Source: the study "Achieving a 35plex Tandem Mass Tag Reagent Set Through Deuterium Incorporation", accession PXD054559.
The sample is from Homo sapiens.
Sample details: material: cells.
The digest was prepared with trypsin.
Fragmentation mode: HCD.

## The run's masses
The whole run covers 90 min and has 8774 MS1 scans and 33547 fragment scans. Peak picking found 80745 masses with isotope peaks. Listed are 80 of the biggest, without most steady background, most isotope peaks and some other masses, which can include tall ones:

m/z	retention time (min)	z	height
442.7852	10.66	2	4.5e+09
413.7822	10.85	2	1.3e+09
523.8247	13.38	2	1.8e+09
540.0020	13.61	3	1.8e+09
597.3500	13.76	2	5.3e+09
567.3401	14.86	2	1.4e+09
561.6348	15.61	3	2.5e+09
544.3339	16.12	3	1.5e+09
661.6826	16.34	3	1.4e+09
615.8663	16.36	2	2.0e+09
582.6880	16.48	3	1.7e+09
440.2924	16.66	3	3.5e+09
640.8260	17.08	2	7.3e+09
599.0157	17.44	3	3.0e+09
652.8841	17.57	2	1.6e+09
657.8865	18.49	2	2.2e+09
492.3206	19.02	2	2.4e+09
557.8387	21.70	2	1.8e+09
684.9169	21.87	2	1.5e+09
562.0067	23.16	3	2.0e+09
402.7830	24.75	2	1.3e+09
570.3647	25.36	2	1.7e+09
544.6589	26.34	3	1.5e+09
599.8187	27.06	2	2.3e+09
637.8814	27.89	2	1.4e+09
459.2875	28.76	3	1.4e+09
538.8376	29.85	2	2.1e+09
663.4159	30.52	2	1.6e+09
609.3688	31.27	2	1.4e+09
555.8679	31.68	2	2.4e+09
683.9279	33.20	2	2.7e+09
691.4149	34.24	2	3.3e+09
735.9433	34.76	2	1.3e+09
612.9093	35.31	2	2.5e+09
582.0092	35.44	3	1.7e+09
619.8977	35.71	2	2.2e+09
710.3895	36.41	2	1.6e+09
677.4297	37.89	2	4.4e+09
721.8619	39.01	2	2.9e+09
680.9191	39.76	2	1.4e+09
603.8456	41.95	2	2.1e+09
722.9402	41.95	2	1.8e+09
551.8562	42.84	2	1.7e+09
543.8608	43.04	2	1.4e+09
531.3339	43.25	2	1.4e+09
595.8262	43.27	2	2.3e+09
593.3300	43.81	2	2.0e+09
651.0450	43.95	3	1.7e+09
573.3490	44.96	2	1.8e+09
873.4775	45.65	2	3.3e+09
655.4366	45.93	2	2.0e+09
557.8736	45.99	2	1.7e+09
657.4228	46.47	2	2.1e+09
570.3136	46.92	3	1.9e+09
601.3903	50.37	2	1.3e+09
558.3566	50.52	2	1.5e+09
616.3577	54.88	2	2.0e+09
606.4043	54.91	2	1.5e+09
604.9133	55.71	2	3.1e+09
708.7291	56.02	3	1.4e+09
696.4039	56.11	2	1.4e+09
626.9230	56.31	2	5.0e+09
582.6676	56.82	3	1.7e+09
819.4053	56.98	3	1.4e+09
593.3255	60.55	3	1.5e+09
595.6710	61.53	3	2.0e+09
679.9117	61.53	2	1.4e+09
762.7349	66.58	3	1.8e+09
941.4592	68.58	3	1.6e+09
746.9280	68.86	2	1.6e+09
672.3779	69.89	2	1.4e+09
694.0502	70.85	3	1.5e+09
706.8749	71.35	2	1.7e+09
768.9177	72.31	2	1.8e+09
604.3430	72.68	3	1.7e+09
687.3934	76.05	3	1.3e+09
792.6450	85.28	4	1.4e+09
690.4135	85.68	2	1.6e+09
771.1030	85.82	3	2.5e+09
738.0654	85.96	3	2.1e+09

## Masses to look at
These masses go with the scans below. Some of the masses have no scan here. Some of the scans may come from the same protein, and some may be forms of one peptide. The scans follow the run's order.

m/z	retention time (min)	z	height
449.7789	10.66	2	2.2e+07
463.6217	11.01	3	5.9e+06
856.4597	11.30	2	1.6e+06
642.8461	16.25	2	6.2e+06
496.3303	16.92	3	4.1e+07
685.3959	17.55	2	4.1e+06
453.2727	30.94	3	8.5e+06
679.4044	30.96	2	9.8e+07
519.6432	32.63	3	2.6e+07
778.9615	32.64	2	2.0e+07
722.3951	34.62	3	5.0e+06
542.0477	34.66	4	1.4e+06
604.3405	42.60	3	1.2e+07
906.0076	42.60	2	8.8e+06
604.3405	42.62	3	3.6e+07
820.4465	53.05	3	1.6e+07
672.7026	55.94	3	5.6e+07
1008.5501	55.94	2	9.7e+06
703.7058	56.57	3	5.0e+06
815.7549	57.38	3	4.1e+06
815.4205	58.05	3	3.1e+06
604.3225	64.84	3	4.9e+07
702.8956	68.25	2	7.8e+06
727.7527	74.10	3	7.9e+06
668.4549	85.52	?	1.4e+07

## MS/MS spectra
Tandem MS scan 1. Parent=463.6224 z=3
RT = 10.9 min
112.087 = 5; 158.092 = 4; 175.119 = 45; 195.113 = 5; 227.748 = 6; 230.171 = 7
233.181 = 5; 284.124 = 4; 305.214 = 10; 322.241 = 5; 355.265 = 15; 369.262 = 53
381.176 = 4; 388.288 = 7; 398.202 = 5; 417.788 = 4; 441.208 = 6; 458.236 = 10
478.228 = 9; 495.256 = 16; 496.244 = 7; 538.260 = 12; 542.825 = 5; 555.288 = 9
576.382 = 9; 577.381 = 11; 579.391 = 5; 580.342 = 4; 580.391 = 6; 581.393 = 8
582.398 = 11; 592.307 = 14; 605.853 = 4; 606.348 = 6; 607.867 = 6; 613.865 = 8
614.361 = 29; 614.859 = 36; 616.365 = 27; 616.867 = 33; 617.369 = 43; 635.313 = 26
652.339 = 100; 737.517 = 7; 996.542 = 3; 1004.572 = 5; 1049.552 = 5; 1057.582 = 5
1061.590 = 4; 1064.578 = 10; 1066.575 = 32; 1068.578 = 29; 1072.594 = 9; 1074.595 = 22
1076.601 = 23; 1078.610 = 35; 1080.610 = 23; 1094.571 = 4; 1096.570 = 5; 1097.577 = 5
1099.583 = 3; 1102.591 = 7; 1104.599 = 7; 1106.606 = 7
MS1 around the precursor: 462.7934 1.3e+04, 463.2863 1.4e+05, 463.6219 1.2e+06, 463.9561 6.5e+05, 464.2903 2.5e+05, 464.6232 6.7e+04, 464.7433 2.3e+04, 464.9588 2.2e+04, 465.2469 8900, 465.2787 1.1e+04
Ions assigned:
  652.339 y6
  369.262 b1++
  175.119 y1
  635.313 y6-NH3
  538.260 y5-NH3
  305.214 tag ion
  458.236 y4
  478.228 internal PPPGE
  555.288 y5
  737.517 b1
  607.867 b6++
  441.208 y4-NH3
  112.087 imm R-NH3
  158.092 y1-NH3
  381.176 internal PPGE
  284.124 internal PGE
  417.788 b2++
Match: [TMTpro]-K[TMTpro]PPPGER, probability 0.95
Protein: Serine/arginine repetitive matrix protein 2 (SRRM2, Q9UQ35)

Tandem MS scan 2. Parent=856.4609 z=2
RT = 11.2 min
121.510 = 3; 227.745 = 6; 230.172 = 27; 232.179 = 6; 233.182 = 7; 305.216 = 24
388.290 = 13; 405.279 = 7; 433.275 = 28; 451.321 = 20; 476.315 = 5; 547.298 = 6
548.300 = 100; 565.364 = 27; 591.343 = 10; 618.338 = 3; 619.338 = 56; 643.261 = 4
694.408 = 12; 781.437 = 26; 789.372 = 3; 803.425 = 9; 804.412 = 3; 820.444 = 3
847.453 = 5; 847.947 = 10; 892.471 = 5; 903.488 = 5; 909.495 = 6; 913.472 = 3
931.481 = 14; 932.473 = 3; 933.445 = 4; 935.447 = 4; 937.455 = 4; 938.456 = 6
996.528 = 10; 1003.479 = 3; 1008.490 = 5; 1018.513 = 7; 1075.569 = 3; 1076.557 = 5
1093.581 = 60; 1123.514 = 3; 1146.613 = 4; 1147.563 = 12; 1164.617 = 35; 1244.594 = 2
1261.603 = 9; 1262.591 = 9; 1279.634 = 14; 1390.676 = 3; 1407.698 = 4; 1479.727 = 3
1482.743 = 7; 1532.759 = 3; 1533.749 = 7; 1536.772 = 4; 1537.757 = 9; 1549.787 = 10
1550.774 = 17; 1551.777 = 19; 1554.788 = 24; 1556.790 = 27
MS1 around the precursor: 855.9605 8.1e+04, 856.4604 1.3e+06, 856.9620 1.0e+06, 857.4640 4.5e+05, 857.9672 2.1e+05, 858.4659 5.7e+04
Ions assigned:
  548.300 b2
  1093.581 y7
  619.338 b3
  1164.617 y8
  433.275 b1
  565.364 y2
  781.437 y4
  305.216 tag ion
  451.321 y1
  1279.634 y9
  931.481 b6
  1147.563 b8
  694.408 y3
  847.947 precursor-NH3++
  996.528 y6
  591.343 a3
  803.425 b5
  1261.603 b9
  405.279 a1
  1018.513 b7
  909.495 y5
  547.298 y7++
  1076.557 y7-NH3
  847.453 precursor-H2O++
  903.488 a6
  892.471 y5-NH3
  1146.613 y8-H2O
  913.472 b6-H2O
  1075.569 y7-H2O
Match: [TMTpro]-QDAPSQSENK[TMTpro], probability 0.99
Protein: Condensin complex subunit 2 (NCAPH, Q15003)

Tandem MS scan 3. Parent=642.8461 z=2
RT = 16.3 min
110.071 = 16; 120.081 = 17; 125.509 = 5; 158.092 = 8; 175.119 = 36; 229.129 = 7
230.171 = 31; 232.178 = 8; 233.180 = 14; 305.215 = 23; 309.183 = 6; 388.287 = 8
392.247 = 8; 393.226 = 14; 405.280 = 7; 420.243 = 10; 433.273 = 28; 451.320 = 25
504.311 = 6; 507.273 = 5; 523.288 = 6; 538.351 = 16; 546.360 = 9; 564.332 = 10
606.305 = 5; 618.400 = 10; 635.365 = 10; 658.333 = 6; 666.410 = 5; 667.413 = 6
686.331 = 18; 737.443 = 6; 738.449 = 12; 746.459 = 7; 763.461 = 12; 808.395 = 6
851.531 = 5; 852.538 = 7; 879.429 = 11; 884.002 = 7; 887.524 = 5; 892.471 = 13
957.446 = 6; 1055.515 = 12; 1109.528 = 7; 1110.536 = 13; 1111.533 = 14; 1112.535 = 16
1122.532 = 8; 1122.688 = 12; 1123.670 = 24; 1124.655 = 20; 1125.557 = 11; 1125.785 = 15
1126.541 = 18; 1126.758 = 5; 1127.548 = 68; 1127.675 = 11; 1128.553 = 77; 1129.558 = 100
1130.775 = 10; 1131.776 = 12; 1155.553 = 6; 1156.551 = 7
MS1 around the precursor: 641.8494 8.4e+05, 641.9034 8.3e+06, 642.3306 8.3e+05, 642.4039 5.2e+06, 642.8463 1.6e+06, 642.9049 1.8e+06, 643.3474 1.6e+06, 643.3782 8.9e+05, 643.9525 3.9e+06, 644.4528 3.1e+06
Ions assigned:
  175.119 y1
  305.215 tag ion
  120.081 imm F
  393.226 y3
  892.471 b6
  879.429 y8
  635.365 b4
  564.332 b3
  158.092 y1-NH3
  229.129 y2-NH3
  808.395 y7
Match: [TMTpro]-TASAQEFAR, probability 0.90
Protein: PDZ domain-containing protein GIPC3 (GIPC3, Q8TF64)

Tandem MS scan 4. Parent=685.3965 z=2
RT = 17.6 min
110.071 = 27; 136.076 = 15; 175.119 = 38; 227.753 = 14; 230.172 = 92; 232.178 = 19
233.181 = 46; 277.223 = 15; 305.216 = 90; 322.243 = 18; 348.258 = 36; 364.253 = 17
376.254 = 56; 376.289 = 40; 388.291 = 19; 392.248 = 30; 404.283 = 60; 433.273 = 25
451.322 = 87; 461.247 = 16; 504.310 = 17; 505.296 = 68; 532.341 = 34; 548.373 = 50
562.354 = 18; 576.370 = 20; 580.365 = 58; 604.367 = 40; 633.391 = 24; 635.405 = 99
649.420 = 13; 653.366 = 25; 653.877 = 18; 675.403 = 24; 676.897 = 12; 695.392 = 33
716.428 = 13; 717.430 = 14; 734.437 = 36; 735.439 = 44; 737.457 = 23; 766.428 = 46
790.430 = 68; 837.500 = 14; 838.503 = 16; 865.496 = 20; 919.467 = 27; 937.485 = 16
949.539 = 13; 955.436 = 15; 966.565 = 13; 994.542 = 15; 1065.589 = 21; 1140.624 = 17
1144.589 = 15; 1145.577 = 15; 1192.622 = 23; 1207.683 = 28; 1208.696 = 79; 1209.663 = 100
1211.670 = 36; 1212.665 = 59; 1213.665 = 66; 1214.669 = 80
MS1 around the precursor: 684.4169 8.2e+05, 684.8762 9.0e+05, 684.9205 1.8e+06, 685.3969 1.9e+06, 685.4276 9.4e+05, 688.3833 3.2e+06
Ions assigned:
  305.216 tag ion
  451.322 y1
  790.430 b5
  505.296 b2
  580.365 y2
  376.254 b1
  766.428 y4
  604.367 b3
  348.258 a1
  695.392 y3
  919.467 b6
  675.403 b4
  576.370 a3
  865.496 y5
  562.354 y2-H2O
  994.542 y6
Match: [TMTpro]-AEVADEK[TMTpro], probability 0.99
Protein: Condensin complex subunit 2 (NCAPH, Q15003) (or a close relative)

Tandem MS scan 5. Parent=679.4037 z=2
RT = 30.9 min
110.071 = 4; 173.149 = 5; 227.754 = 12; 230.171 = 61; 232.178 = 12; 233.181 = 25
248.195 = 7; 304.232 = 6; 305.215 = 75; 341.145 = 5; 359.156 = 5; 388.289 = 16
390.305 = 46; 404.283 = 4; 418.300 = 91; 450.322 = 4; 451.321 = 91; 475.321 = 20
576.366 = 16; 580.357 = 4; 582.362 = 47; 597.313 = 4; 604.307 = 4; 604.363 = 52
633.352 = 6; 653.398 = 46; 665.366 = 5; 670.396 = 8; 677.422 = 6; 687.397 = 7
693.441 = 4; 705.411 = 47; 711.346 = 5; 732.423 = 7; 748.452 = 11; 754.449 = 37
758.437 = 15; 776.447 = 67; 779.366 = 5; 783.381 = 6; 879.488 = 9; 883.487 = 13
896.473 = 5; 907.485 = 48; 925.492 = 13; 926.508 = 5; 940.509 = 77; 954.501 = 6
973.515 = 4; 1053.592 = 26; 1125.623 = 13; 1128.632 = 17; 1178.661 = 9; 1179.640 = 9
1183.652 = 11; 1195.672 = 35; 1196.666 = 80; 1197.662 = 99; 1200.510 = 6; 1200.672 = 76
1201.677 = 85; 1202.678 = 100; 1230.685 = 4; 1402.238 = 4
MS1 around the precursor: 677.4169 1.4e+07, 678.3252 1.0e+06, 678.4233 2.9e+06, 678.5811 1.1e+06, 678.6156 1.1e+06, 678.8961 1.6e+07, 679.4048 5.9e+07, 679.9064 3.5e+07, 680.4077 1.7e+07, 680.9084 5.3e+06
Ions assigned:
  418.300 b1
  451.321 y1
  940.509 y6
  305.215 tag ion
  776.447 b5
  604.363 b3
  907.485 b6
  582.362 y2
  705.411 b4
  390.305 a1
  653.398 y3
  754.449 y4
  475.321 b2
  576.366 a3
  758.437 b5-H2O
  883.487 y5
  748.452 a5
  879.488 a6
  670.396 precursor-H2O++
  687.397 b4-H2O
  359.156 internal GETA
Match: [TMTpro]-IGETAMK[TMTpro], probability 0.99
Protein: Exocyst complex component 6 (EXOC6, Q8TAG9) (or a close relative)

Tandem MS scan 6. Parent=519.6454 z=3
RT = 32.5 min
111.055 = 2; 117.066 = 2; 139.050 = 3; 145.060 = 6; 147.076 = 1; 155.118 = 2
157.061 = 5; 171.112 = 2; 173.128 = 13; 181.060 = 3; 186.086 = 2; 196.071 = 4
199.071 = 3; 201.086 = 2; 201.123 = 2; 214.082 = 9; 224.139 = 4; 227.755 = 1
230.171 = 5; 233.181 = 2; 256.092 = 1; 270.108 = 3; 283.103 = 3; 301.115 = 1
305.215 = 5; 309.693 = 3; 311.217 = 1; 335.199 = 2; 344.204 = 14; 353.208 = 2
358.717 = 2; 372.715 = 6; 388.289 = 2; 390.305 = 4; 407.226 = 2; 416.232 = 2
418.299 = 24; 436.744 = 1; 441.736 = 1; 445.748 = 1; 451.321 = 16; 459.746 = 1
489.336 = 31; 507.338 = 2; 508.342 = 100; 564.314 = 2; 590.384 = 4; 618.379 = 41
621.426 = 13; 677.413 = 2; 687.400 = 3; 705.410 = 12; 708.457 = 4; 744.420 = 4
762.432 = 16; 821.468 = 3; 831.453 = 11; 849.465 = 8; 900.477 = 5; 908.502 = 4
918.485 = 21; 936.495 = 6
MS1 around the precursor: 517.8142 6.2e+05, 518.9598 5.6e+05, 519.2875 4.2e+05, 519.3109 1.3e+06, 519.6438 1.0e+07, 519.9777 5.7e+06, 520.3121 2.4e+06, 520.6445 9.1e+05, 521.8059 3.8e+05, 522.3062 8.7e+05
Ions assigned:
  508.342 y2
  618.379 b3
  489.336 b2
  418.299 b1
  918.485 b7-H2O
  451.321 y1
  762.432 b5
  621.426 y3
  173.128 internal SL-CO
  705.410 b4
  831.453 b6-H2O
  849.465 b6
  936.495 b7
  145.060 internal SG
  305.215 tag ion
  708.457 y4
  590.384 a3
  390.305 a1
  908.502 a7
  744.420 b5-H2O
  821.468 a6
  687.400 b4-H2O
  201.123 internal SL
  677.413 a4
  117.066 internal SG-CO
  171.112 internal LG
  201.086 internal AE
  311.217 y3++
Match: [TMTpro]-LAESGSSLGK[TMTpro], probability 0.99
Protein: FAD synthase (FLAD1, Q8NFF5)

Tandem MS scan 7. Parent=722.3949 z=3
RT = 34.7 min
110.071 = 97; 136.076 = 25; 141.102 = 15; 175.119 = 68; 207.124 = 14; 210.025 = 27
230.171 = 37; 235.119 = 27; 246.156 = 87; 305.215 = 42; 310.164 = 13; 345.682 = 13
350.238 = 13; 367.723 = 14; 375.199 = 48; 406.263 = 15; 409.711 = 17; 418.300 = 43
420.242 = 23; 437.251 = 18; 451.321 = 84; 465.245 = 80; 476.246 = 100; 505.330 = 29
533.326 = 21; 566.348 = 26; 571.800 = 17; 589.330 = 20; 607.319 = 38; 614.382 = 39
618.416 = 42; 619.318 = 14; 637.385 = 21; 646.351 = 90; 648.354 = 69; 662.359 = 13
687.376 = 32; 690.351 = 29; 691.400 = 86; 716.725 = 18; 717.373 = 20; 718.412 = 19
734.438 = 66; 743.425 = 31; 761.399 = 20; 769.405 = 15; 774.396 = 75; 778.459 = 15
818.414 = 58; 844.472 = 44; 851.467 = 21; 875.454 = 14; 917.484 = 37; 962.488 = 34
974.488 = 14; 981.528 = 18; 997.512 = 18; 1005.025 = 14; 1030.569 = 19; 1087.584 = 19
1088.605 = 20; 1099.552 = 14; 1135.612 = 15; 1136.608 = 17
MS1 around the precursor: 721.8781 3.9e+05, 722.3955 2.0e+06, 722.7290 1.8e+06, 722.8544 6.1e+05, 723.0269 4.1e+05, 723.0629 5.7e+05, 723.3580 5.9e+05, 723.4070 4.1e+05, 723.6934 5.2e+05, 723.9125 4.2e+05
Ions assigned:
  110.071 imm H
  451.321 y1
  465.245 b1
  818.414 b6
  844.472 y4
  305.215 tag ion
  614.382 y2
  917.484 b7
  743.425 y3
  690.351 b4
  136.076 imm Y
  761.399 b5
  1087.584 b9
  1030.569 b8
  716.725 precursor-NH3+++
  437.251 a1
  981.528 y5
  1136.608 y7 isotope
  1135.612 y7
  619.318 b3
  662.359 a4
Match: [TMTpro]-C[Carbamidomethyl]PGAAGVLGPHTEYK[TMTpro], probability 0.99
Protein: Thiamine-triphosphatase (THTPA, Q9BU02)

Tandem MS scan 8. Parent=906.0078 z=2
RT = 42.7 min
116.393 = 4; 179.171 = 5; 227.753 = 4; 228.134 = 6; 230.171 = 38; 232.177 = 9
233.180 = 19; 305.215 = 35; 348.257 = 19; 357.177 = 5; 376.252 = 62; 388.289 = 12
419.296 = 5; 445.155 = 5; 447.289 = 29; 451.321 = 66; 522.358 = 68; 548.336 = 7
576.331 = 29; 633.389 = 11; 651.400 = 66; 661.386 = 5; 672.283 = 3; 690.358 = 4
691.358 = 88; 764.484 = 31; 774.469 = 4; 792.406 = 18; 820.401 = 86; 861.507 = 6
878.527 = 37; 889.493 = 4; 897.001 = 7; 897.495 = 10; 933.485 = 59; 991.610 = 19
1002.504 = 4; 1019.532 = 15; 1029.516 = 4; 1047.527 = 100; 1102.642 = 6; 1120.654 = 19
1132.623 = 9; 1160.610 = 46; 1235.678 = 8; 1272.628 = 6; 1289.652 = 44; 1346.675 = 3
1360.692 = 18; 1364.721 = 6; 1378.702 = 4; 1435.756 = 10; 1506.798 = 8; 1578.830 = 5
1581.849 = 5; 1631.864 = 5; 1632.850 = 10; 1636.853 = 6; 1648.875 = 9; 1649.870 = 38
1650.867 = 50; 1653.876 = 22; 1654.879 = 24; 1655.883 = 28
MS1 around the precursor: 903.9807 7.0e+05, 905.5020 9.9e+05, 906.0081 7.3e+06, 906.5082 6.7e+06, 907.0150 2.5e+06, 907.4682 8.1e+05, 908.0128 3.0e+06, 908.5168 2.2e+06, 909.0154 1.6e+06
Ions assigned:
  1047.527 b7
  691.358 b4
  820.401 b5
  522.358 y2
  451.321 y1
  651.400 y3
  376.252 b1
  933.485 b6
  1160.610 b8
  1289.652 b9
  878.527 y5
  305.215 tag ion
  764.484 y4
  447.289 b2
  576.331 b3
  1120.654 y7
  991.610 y6
  348.257 a1
  792.406 a5
  1360.692 b10
  1019.532 a7
  633.389 y3-H2O
  1435.756 y10
  897.495 precursor-NH3++
  1132.623 a8
  1235.678 y8
  897.001 precursor-H2O++
  548.336 a3
  1102.642 y7-H2O
  228.134 internal LN
  1272.628 b9-NH3
  861.507 y5-NH3
  1364.721 y9
  445.155 internal AEDE
  357.177 internal ELN
  419.296 a2
  1029.516 b7-H2O
Match: [TMTpro]-AAEDELNIEAK[TMTpro], probability 0.99
Protein: Mitochondrial inner membrane m-AAA protease component paraplegin (SPG7, Q9UQ90)

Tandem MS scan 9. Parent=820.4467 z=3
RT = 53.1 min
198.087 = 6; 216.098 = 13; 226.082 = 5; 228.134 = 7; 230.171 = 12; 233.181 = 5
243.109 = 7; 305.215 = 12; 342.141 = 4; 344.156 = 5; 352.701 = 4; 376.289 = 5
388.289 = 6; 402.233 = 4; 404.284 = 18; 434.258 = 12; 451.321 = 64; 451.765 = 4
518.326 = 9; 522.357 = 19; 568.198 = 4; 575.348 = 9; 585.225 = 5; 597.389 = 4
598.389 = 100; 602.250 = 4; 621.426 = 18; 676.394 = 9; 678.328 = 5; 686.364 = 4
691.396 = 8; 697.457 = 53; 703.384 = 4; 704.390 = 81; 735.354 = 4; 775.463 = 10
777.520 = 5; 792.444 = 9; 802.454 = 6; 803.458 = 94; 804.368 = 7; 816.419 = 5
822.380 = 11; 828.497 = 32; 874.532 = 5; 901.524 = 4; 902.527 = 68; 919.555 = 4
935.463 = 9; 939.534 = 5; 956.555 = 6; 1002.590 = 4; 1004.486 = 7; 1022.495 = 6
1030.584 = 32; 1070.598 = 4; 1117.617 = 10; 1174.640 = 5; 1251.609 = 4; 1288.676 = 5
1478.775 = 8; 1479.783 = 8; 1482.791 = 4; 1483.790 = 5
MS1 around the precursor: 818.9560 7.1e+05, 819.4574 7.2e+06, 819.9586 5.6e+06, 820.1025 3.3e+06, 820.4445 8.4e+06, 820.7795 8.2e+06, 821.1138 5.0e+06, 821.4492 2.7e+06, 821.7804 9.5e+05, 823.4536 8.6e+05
Ions assigned:
  598.389 y2
  803.458 b5
  704.390 b4
  902.527 b6
  451.321 y1
  697.457 y3
  828.497 y4
  1030.584 b7
  404.284 b1
  216.098 internal QS
  305.215 tag ion
  775.463 a5
  1117.617 b8
  518.326 b2
  575.348 b3
  676.394 a4
  243.109 internal NQ
  228.134 internal VQ
  198.087 internal QS-H2O
  956.555 y5
  1174.640 b9
  939.534 y5-NH3
  376.289 a1
  344.156 internal TNQ
  874.532 a6
  1288.676 b10
  1070.598 y6
  1002.590 a7
Match: [TMTpro]-VNGEVVQSGNTNQMVFK[TMTpro], probability 0.99
Protein: Oxaloacetate tautomerase FAHD2A, mitochondrial (FAHD2A, Q96GK7)
Likely co-fragmented peptide: [TMTpro]-EEDGSLSLDGADSTGVVAK[TMTpro], charge 3, m/z 820.10; its peaks: y2 522.357, y3 621.426, b3 678.328, y5 777.520, b5 822.380, b6 935.463, b7 1022.495

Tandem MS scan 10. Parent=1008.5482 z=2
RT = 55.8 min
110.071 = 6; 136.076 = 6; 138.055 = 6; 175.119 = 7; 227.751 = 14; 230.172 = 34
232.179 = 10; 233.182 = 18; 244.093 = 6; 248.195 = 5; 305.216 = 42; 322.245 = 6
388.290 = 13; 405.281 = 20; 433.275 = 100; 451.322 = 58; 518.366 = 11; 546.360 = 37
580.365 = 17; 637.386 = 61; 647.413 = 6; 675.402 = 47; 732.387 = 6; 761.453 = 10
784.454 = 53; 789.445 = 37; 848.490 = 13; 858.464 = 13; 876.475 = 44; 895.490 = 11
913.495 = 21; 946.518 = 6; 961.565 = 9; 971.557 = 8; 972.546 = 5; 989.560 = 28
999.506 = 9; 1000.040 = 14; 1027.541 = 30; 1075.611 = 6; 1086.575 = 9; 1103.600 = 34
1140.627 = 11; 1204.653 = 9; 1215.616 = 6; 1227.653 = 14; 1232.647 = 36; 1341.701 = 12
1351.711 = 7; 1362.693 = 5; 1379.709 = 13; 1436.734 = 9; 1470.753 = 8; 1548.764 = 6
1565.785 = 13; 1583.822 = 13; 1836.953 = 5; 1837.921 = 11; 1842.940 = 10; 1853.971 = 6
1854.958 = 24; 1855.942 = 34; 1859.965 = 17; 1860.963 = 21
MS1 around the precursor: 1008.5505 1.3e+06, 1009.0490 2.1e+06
Ions assigned:
  433.275 b1
  637.386 y3
  451.322 y1
  784.454 y4
  675.402 b3
  876.475 b5
  305.216 tag ion
  789.445 b4
  546.360 b2
  1232.647 b8
  1103.600 b7
  1027.541 y6
  989.560 b6
  913.495 y5
  405.281 a1
  580.365 y2
  1227.653 y8
  1000.040 precursor-NH3++
  858.464 b5-H2O
  1565.785 b11
  1583.822 y11
  1379.709 b9
  1341.701 y9
  1140.627 y7
  895.490 y5-H2O
  518.366 a2
  761.453 a4
  961.565 a6
  1204.653 a8
  1436.734 b10
  1086.575 b7-NH3
  971.557 b6-H2O
  1470.753 y10
  244.093 internal EN
  1075.611 a7
  1548.764 b11-NH3
  1215.616 b8-NH3
  647.413 a3
  972.546 b6-NH3
  1362.693 b9-NH3
Match: [TMTpro]-QLENSLNEFGEK[TMTpro], probability 0.99
Protein: Threonine--tRNA ligase 1, cytoplasmic (TARS1, P26639)

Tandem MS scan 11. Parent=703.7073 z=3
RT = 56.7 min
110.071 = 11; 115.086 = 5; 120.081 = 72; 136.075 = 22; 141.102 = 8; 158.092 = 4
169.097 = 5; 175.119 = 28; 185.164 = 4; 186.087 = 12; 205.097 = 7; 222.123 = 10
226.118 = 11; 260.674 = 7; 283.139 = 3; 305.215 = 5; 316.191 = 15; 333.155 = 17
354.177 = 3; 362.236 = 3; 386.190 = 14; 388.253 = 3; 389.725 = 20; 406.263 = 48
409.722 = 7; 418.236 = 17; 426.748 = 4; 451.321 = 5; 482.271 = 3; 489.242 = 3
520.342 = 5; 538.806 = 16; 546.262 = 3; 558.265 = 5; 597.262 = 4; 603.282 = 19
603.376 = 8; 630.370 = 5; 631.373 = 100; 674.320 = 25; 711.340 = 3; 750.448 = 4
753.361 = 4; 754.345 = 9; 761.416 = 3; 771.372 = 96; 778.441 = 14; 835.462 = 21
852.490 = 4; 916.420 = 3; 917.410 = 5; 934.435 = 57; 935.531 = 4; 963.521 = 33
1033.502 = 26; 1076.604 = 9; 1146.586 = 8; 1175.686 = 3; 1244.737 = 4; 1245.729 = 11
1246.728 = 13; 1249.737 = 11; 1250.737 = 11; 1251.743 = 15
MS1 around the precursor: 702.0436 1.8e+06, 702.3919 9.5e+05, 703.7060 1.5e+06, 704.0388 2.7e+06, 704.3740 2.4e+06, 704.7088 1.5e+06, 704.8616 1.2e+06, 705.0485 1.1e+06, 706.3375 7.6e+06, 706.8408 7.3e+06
Ions assigned:
  631.373 b3
  771.372 y8
  120.081 imm F
  934.435 y9
  406.263 b1
  963.521 b6
  175.119 y1
  1033.502 y10
  674.320 y7
  136.075 imm Y
  835.462 b5
  603.282 y6
  333.155 internal QFG
  778.441 b4
  386.190 y8++
  186.087 internal GQ
  226.118 internal PQ
  754.345 y8-NH3
  1076.604 b7
  603.376 a3
  1146.586 y11
  141.102 internal PA-CO
  205.097 internal FG
  558.265 internal PQFGQ
  169.097 internal PA
  305.215 tag ion
  917.410 y9-NH3
  753.361 y8-H2O
  750.448 a4
  935.531 a6
  158.092 y1-NH3
  354.177 internal PAGGA
  916.420 y9-H2O
  761.416 b4-NH3
  546.262 y5
  283.139 internal PAGG
  489.242 y4
Match: [TMTpro]-TPQFGQLVYPAGGAQDR, probability 0.99
Protein: TATA box-binding protein-associated factor RNA polymerase I subunit C (TAF1C, Q15572)

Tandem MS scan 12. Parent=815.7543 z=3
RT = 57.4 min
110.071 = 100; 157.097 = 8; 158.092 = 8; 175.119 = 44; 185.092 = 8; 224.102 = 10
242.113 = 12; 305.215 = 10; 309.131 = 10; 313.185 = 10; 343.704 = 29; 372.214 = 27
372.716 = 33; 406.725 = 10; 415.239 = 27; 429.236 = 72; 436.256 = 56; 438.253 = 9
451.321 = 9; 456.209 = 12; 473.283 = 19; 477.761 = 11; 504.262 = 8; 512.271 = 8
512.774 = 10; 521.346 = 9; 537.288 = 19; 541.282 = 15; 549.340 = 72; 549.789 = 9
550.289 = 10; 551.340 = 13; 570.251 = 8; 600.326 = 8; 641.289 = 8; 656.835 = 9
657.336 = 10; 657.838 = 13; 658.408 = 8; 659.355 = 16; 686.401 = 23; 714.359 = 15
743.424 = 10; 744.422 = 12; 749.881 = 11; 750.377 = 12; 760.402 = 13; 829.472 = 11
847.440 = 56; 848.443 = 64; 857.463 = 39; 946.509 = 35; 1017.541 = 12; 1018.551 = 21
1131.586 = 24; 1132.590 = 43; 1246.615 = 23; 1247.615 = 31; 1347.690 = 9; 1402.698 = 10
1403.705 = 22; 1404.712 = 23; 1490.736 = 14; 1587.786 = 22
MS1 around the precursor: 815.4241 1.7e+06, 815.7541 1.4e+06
Ions assigned:
  110.071 imm H
  549.340 b2
  429.236 b5++
  848.443 y8 isotope
  847.440 y8
  436.256 b1
  175.119 y1
  1132.590 y11
  857.463 b5
  946.509 y9
  372.716 b4++ isotope
  1247.615 y12
  343.704 b3++
  372.214 b4++
  1404.712 y14 isotope
  686.401 b3
  1403.705 y14
  1587.786 y16
  1018.551 y10 isotope
  473.283 y5
  659.355 y6
  541.282 b8-NH3++
  714.359 b11++
  1490.736 y15
  657.838 b10++ 2nd isotope
  760.402 y7
  1017.541 y10
  242.113 internal PSG
  750.377 b12++ isotope
  456.209 internal PSGVD
  744.422 b4 isotope
  477.761 b6++
  749.881 b12++
  829.472 a5
  743.424 b4
  657.336 b10++ isotope
  512.774 b7-NH3++
  309.131 internal HGN
  550.289 b8++ isotope
  224.102 internal PSG-H2O
  305.215 tag ion
  549.789 b8++
  521.346 a2
  656.835 b10++
  157.097 internal GV
  185.092 internal PS
  658.408 a3
  158.092 y1-NH3
  512.271 b7-H2O++
Match: [TMTpro]-MIHGNPSGVDN[Deamidated]AVSTWGGALR isolated at M+1, probability 0.70; alternatively [TMTpro]-MIHGNPSGVDNAVSTWGGALR isolated at M+2, probability 0.15
Deamidation and a 13C precursor both add about 1 Da.
Protein: Mevalonate kinase (MVK, Q03426)

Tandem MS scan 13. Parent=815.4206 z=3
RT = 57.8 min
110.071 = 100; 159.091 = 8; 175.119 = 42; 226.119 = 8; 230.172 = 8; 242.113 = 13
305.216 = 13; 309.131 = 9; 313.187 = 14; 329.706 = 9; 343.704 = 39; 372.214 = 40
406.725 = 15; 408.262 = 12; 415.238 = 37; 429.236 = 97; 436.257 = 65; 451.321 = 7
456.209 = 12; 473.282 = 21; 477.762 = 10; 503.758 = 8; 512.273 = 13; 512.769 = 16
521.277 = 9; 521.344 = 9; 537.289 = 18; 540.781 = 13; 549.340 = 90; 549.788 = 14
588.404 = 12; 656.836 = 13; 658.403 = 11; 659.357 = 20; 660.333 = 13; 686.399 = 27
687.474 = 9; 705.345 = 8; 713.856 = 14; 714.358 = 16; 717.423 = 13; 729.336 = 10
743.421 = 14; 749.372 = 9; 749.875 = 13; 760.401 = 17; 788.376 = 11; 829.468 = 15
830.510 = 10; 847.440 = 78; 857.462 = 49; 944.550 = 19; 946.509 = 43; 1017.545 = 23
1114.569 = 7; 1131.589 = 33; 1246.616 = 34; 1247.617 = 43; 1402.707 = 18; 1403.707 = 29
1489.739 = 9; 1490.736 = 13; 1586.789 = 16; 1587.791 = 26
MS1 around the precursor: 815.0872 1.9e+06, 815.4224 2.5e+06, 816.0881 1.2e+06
Ions assigned:
  110.071 imm H
  429.236 b5++
  549.340 b2
  847.440 y8
  436.257 b1
  857.462 b5
  1247.617 y12 isotope
  946.509 y9
  175.119 y1
  372.214 b4++
  343.704 b3++
  1246.616 y12
  1131.589 y11
  1403.707 y14 isotope
  686.399 b3
  1587.791 y16 isotope
  1017.545 y10
  473.282 y5
  659.357 y6
  1402.707 y14
  760.401 y7
  714.358 b11++ isotope
  512.769 b7-NH3++
  1586.789 y16
  829.468 a5
  713.856 b11++
  743.421 b4
  549.788 b8++
  1490.736 y15 isotope
  242.113 internal PSG
  656.836 b10++
  749.875 b12++ isotope
  512.273 b7-H2O++
  540.781 b8-H2O++
  305.216 tag ion
  456.209 internal PSGVD
  408.262 a1
  658.403 a3
  477.762 b6++
  521.277 b7++
  521.344 a2
  309.131 internal HGN
  749.372 b12++
  1489.739 y15
  159.091 imm W
  705.345 b11-NH3++
  1114.569 y11-NH3
Match: [TMTpro]-MIHGNPSGVDNAVSTWGGALR isolated at M+1, probability 0.99
Protein: Mevalonate kinase (MVK, Q03426)

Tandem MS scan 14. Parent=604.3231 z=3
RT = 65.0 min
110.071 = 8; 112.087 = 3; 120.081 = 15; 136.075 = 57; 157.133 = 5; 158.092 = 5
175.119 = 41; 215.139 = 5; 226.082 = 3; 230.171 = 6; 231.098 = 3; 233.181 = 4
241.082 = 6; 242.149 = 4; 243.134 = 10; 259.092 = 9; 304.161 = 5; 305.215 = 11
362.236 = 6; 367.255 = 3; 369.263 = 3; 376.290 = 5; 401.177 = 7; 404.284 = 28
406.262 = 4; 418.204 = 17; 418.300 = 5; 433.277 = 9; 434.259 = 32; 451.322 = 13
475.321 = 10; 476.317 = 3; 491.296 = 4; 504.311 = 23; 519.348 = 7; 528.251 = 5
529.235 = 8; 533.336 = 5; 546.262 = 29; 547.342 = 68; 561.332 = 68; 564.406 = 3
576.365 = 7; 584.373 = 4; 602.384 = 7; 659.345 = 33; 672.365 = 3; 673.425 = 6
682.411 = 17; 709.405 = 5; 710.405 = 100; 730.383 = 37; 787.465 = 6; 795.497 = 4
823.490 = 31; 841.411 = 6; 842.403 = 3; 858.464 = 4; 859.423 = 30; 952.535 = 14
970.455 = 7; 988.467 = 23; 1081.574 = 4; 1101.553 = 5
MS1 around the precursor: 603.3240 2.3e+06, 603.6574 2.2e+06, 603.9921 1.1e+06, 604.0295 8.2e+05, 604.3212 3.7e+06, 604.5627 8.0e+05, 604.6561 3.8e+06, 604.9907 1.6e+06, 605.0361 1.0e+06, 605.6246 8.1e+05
Ions assigned:
  710.405 b3
  547.342 b2
  136.075 imm Y
  175.119 y1
  730.383 y6
  659.345 y5
  434.259 b1
  823.490 b4
  859.423 y7
  546.262 y4
  988.467 y8
  682.411 a3
  418.204 y3
  952.535 b5
  305.215 tag ion
  243.134 internal LE
  259.092 internal EE
  529.235 y4-NH3
  519.348 a2
  401.177 y3-NH3
  970.455 y8-H2O
  841.411 y7-H2O
  241.082 internal EE-H2O
  304.161 y2
  215.139 internal LE-CO
  528.251 y4-H2O
  158.092 y1-NH3
  1101.553 y9
  795.497 a4
  406.262 a1
  1081.574 b6
  242.149 internal LQ
  231.098 internal EE-CO
  112.087 imm R-NH3
  842.403 y7-NH3
Match: [TMTpro]-ELYLEEALQNER, probability 0.99
Protein: Ethylmalonyl-CoA decarboxylase (ECHDC1, Q9NTX5)

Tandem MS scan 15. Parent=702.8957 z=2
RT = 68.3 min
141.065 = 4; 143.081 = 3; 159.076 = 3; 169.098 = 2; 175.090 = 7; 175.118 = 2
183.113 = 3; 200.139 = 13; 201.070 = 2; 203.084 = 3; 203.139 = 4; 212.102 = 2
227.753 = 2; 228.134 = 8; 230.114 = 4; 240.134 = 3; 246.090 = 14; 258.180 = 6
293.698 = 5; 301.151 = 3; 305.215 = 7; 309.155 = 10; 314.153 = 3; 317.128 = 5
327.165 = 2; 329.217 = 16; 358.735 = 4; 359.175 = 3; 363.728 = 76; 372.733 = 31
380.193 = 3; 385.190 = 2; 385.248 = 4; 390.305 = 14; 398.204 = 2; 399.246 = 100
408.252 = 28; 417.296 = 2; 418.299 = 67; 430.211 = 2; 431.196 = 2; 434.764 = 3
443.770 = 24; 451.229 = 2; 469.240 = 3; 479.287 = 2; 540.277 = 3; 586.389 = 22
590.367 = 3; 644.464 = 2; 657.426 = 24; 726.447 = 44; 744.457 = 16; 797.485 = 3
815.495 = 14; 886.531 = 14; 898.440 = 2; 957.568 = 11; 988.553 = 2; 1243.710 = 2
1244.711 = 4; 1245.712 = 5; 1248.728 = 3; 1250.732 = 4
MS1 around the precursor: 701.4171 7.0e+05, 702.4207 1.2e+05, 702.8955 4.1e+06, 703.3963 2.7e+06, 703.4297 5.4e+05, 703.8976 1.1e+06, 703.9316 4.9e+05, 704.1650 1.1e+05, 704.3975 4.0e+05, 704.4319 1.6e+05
Ions assigned:
  418.299 b1
  726.447 b5-H2O
  657.426 b4
  586.389 b3
  744.457 b5
  390.305 a1
  815.495 b6
  886.531 b7
  957.568 b8
  305.215 tag ion
  317.128 internal AMN
  203.139 y2
  230.114 internal AAS
  797.485 b6-H2O
  469.240 internal PAASAA
  359.175 internal MNL
  240.134 internal PAA
  301.151 internal AASA
  327.165 internal PAAS
  398.204 internal PAASA
  212.102 internal AAS-H2O
  431.196 y4-NH3
  430.211 y4-H2O
Match: [TMTpro]-IPAASAAAMNLA, probability 0.99
Protein: Serine/arginine repetitive matrix protein 2 (SRRM2, Q9UQ35)

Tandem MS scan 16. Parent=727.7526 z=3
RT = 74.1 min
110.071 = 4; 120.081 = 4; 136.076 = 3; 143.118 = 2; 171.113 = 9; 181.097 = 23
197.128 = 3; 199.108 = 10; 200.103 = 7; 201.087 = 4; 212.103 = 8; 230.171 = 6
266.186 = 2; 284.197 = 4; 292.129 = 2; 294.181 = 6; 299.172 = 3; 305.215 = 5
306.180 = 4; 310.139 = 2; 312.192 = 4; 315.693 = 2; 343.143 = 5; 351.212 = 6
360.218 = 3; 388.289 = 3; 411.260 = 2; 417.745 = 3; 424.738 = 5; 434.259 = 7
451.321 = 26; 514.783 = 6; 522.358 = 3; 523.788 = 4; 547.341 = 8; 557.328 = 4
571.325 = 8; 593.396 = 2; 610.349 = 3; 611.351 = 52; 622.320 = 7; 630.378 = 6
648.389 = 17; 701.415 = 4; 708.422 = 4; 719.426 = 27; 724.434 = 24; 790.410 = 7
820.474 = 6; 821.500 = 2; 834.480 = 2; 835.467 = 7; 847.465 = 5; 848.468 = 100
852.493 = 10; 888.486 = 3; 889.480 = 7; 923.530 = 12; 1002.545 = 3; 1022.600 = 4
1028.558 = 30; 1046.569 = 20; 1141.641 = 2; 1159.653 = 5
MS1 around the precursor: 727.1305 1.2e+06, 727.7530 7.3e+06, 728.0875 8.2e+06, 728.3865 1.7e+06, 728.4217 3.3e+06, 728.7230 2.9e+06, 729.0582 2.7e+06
Ions assigned:
  848.468 b5
  611.351 y2
  1028.558 b7-H2O
  719.426 b4
  451.321 y1
  724.434 y3
  181.097 internal PT-H2O
  1046.569 b7
  648.389 b3
  923.530 y5
  199.108 internal PT
  852.493 y4
  171.113 internal VA
  547.341 b2
  434.259 b1
  835.467 y4-NH3
  200.103 internal AQ
  820.474 a5
  630.378 b3-H2O
  294.181 internal PTI-H2O
  305.215 tag ion
  1159.653 b8
  1022.600 y6
  284.197 internal IVA
  306.180 y2++
  312.192 internal PTI
  701.415 b4-H2O
  201.087 internal AE
  299.172 internal VAQ
  1141.641 b8-H2O
  143.118 internal VA-CO
  834.480 y4-H2O
  411.260 internal PTIV
Match: [TMTpro]-ELTAEPTIVAQLC[Carbamidomethyl]K[TMTpro], probability 0.99
Protein: Thiamine-triphosphatase (THTPA, Q9BU02)

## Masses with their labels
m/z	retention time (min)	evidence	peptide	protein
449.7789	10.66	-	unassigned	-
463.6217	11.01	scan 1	[TMTpro]-K[TMTpro]PPPGER	SRRM2
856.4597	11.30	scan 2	[TMTpro]-QDAPSQSENK[TMTpro]	NCAPH
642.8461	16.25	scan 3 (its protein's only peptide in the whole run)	[TMTpro]-TASAQEFAR	GIPC3 (rests on one peptide)
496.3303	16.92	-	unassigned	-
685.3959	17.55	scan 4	[TMTpro]-AEVADEK[TMTpro]	NCAPH (or a close relative)
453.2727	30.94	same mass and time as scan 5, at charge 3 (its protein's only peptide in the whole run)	[TMTpro]-IGETAMK[TMTpro]	EXOC6 (or a close relative) (rests on one peptide)
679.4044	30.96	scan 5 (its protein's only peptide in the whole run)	[TMTpro]-IGETAMK[TMTpro]	EXOC6 (or a close relative) (rests on one peptide)
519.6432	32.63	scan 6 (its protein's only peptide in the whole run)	[TMTpro]-LAESGSSLGK[TMTpro]	FLAD1 (rests on one peptide)
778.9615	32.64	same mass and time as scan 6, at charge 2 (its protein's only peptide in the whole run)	[TMTpro]-LAESGSSLGK[TMTpro]	FLAD1 (rests on one peptide)
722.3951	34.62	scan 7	[TMTpro]-C[Carbamidomethyl]PGAAGVLGPHTEYK[TMTpro]	THTPA
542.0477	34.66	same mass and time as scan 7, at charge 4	[TMTpro]-C[Carbamidomethyl]PGAAGVLGPHTEYK[TMTpro]	THTPA
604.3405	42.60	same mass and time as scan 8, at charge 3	[TMTpro]-AAEDELNIEAK[TMTpro]	SPG7
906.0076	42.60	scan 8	[TMTpro]-AAEDELNIEAK[TMTpro]	SPG7
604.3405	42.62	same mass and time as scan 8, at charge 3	[TMTpro]-AAEDELNIEAK[TMTpro]	SPG7
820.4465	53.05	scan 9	[TMTpro]-VNGEVVQSGNTNQMVFK[TMTpro]	FAHD2A
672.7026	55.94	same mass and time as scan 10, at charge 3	[TMTpro]-QLENSLNEFGEK[TMTpro]	TARS1
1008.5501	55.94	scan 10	[TMTpro]-QLENSLNEFGEK[TMTpro]	TARS1
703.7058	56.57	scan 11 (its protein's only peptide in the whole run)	[TMTpro]-TPQFGQLVYPAGGAQDR	TAF1C (rests on one peptide)
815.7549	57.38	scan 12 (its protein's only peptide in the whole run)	[TMTpro]-MIHGNPSGVDN[Deamidated]AVSTWGGALR isolated at M+1 (uncertain)	MVK (rests on one peptide)
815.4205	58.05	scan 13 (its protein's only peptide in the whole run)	[TMTpro]-MIHGNPSGVDNAVSTWGGALR isolated at M+1	MVK (rests on one peptide)
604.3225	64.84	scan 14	[TMTpro]-ELYLEEALQNER	ECHDC1
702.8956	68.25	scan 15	[TMTpro]-IPAASAAAMNLA	SRRM2
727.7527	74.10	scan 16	[TMTpro]-ELTAEPTIVAQLC[Carbamidomethyl]K[TMTpro]	THTPA
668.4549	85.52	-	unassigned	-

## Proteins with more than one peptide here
- Scans 1 and 15: 2 peptides of Serine/arginine repetitive matrix protein 2 (SRRM2, Q9UQ35). These scans cover residues 2232-2243 and 2667-2673 of its 2752 residues.
- Scans 2 and 4: 2 peptides of Condensin complex subunit 2 (NCAPH, Q15003). These scans cover residues 453-462 and 679-685 of its 741 residues. 1 of the peptides could also come from a close relative.
- Scans 7 and 16: 2 peptides of Thiamine-triphosphatase (THTPA, Q9BU02). These scans cover residues 66-94 of its 230 residues.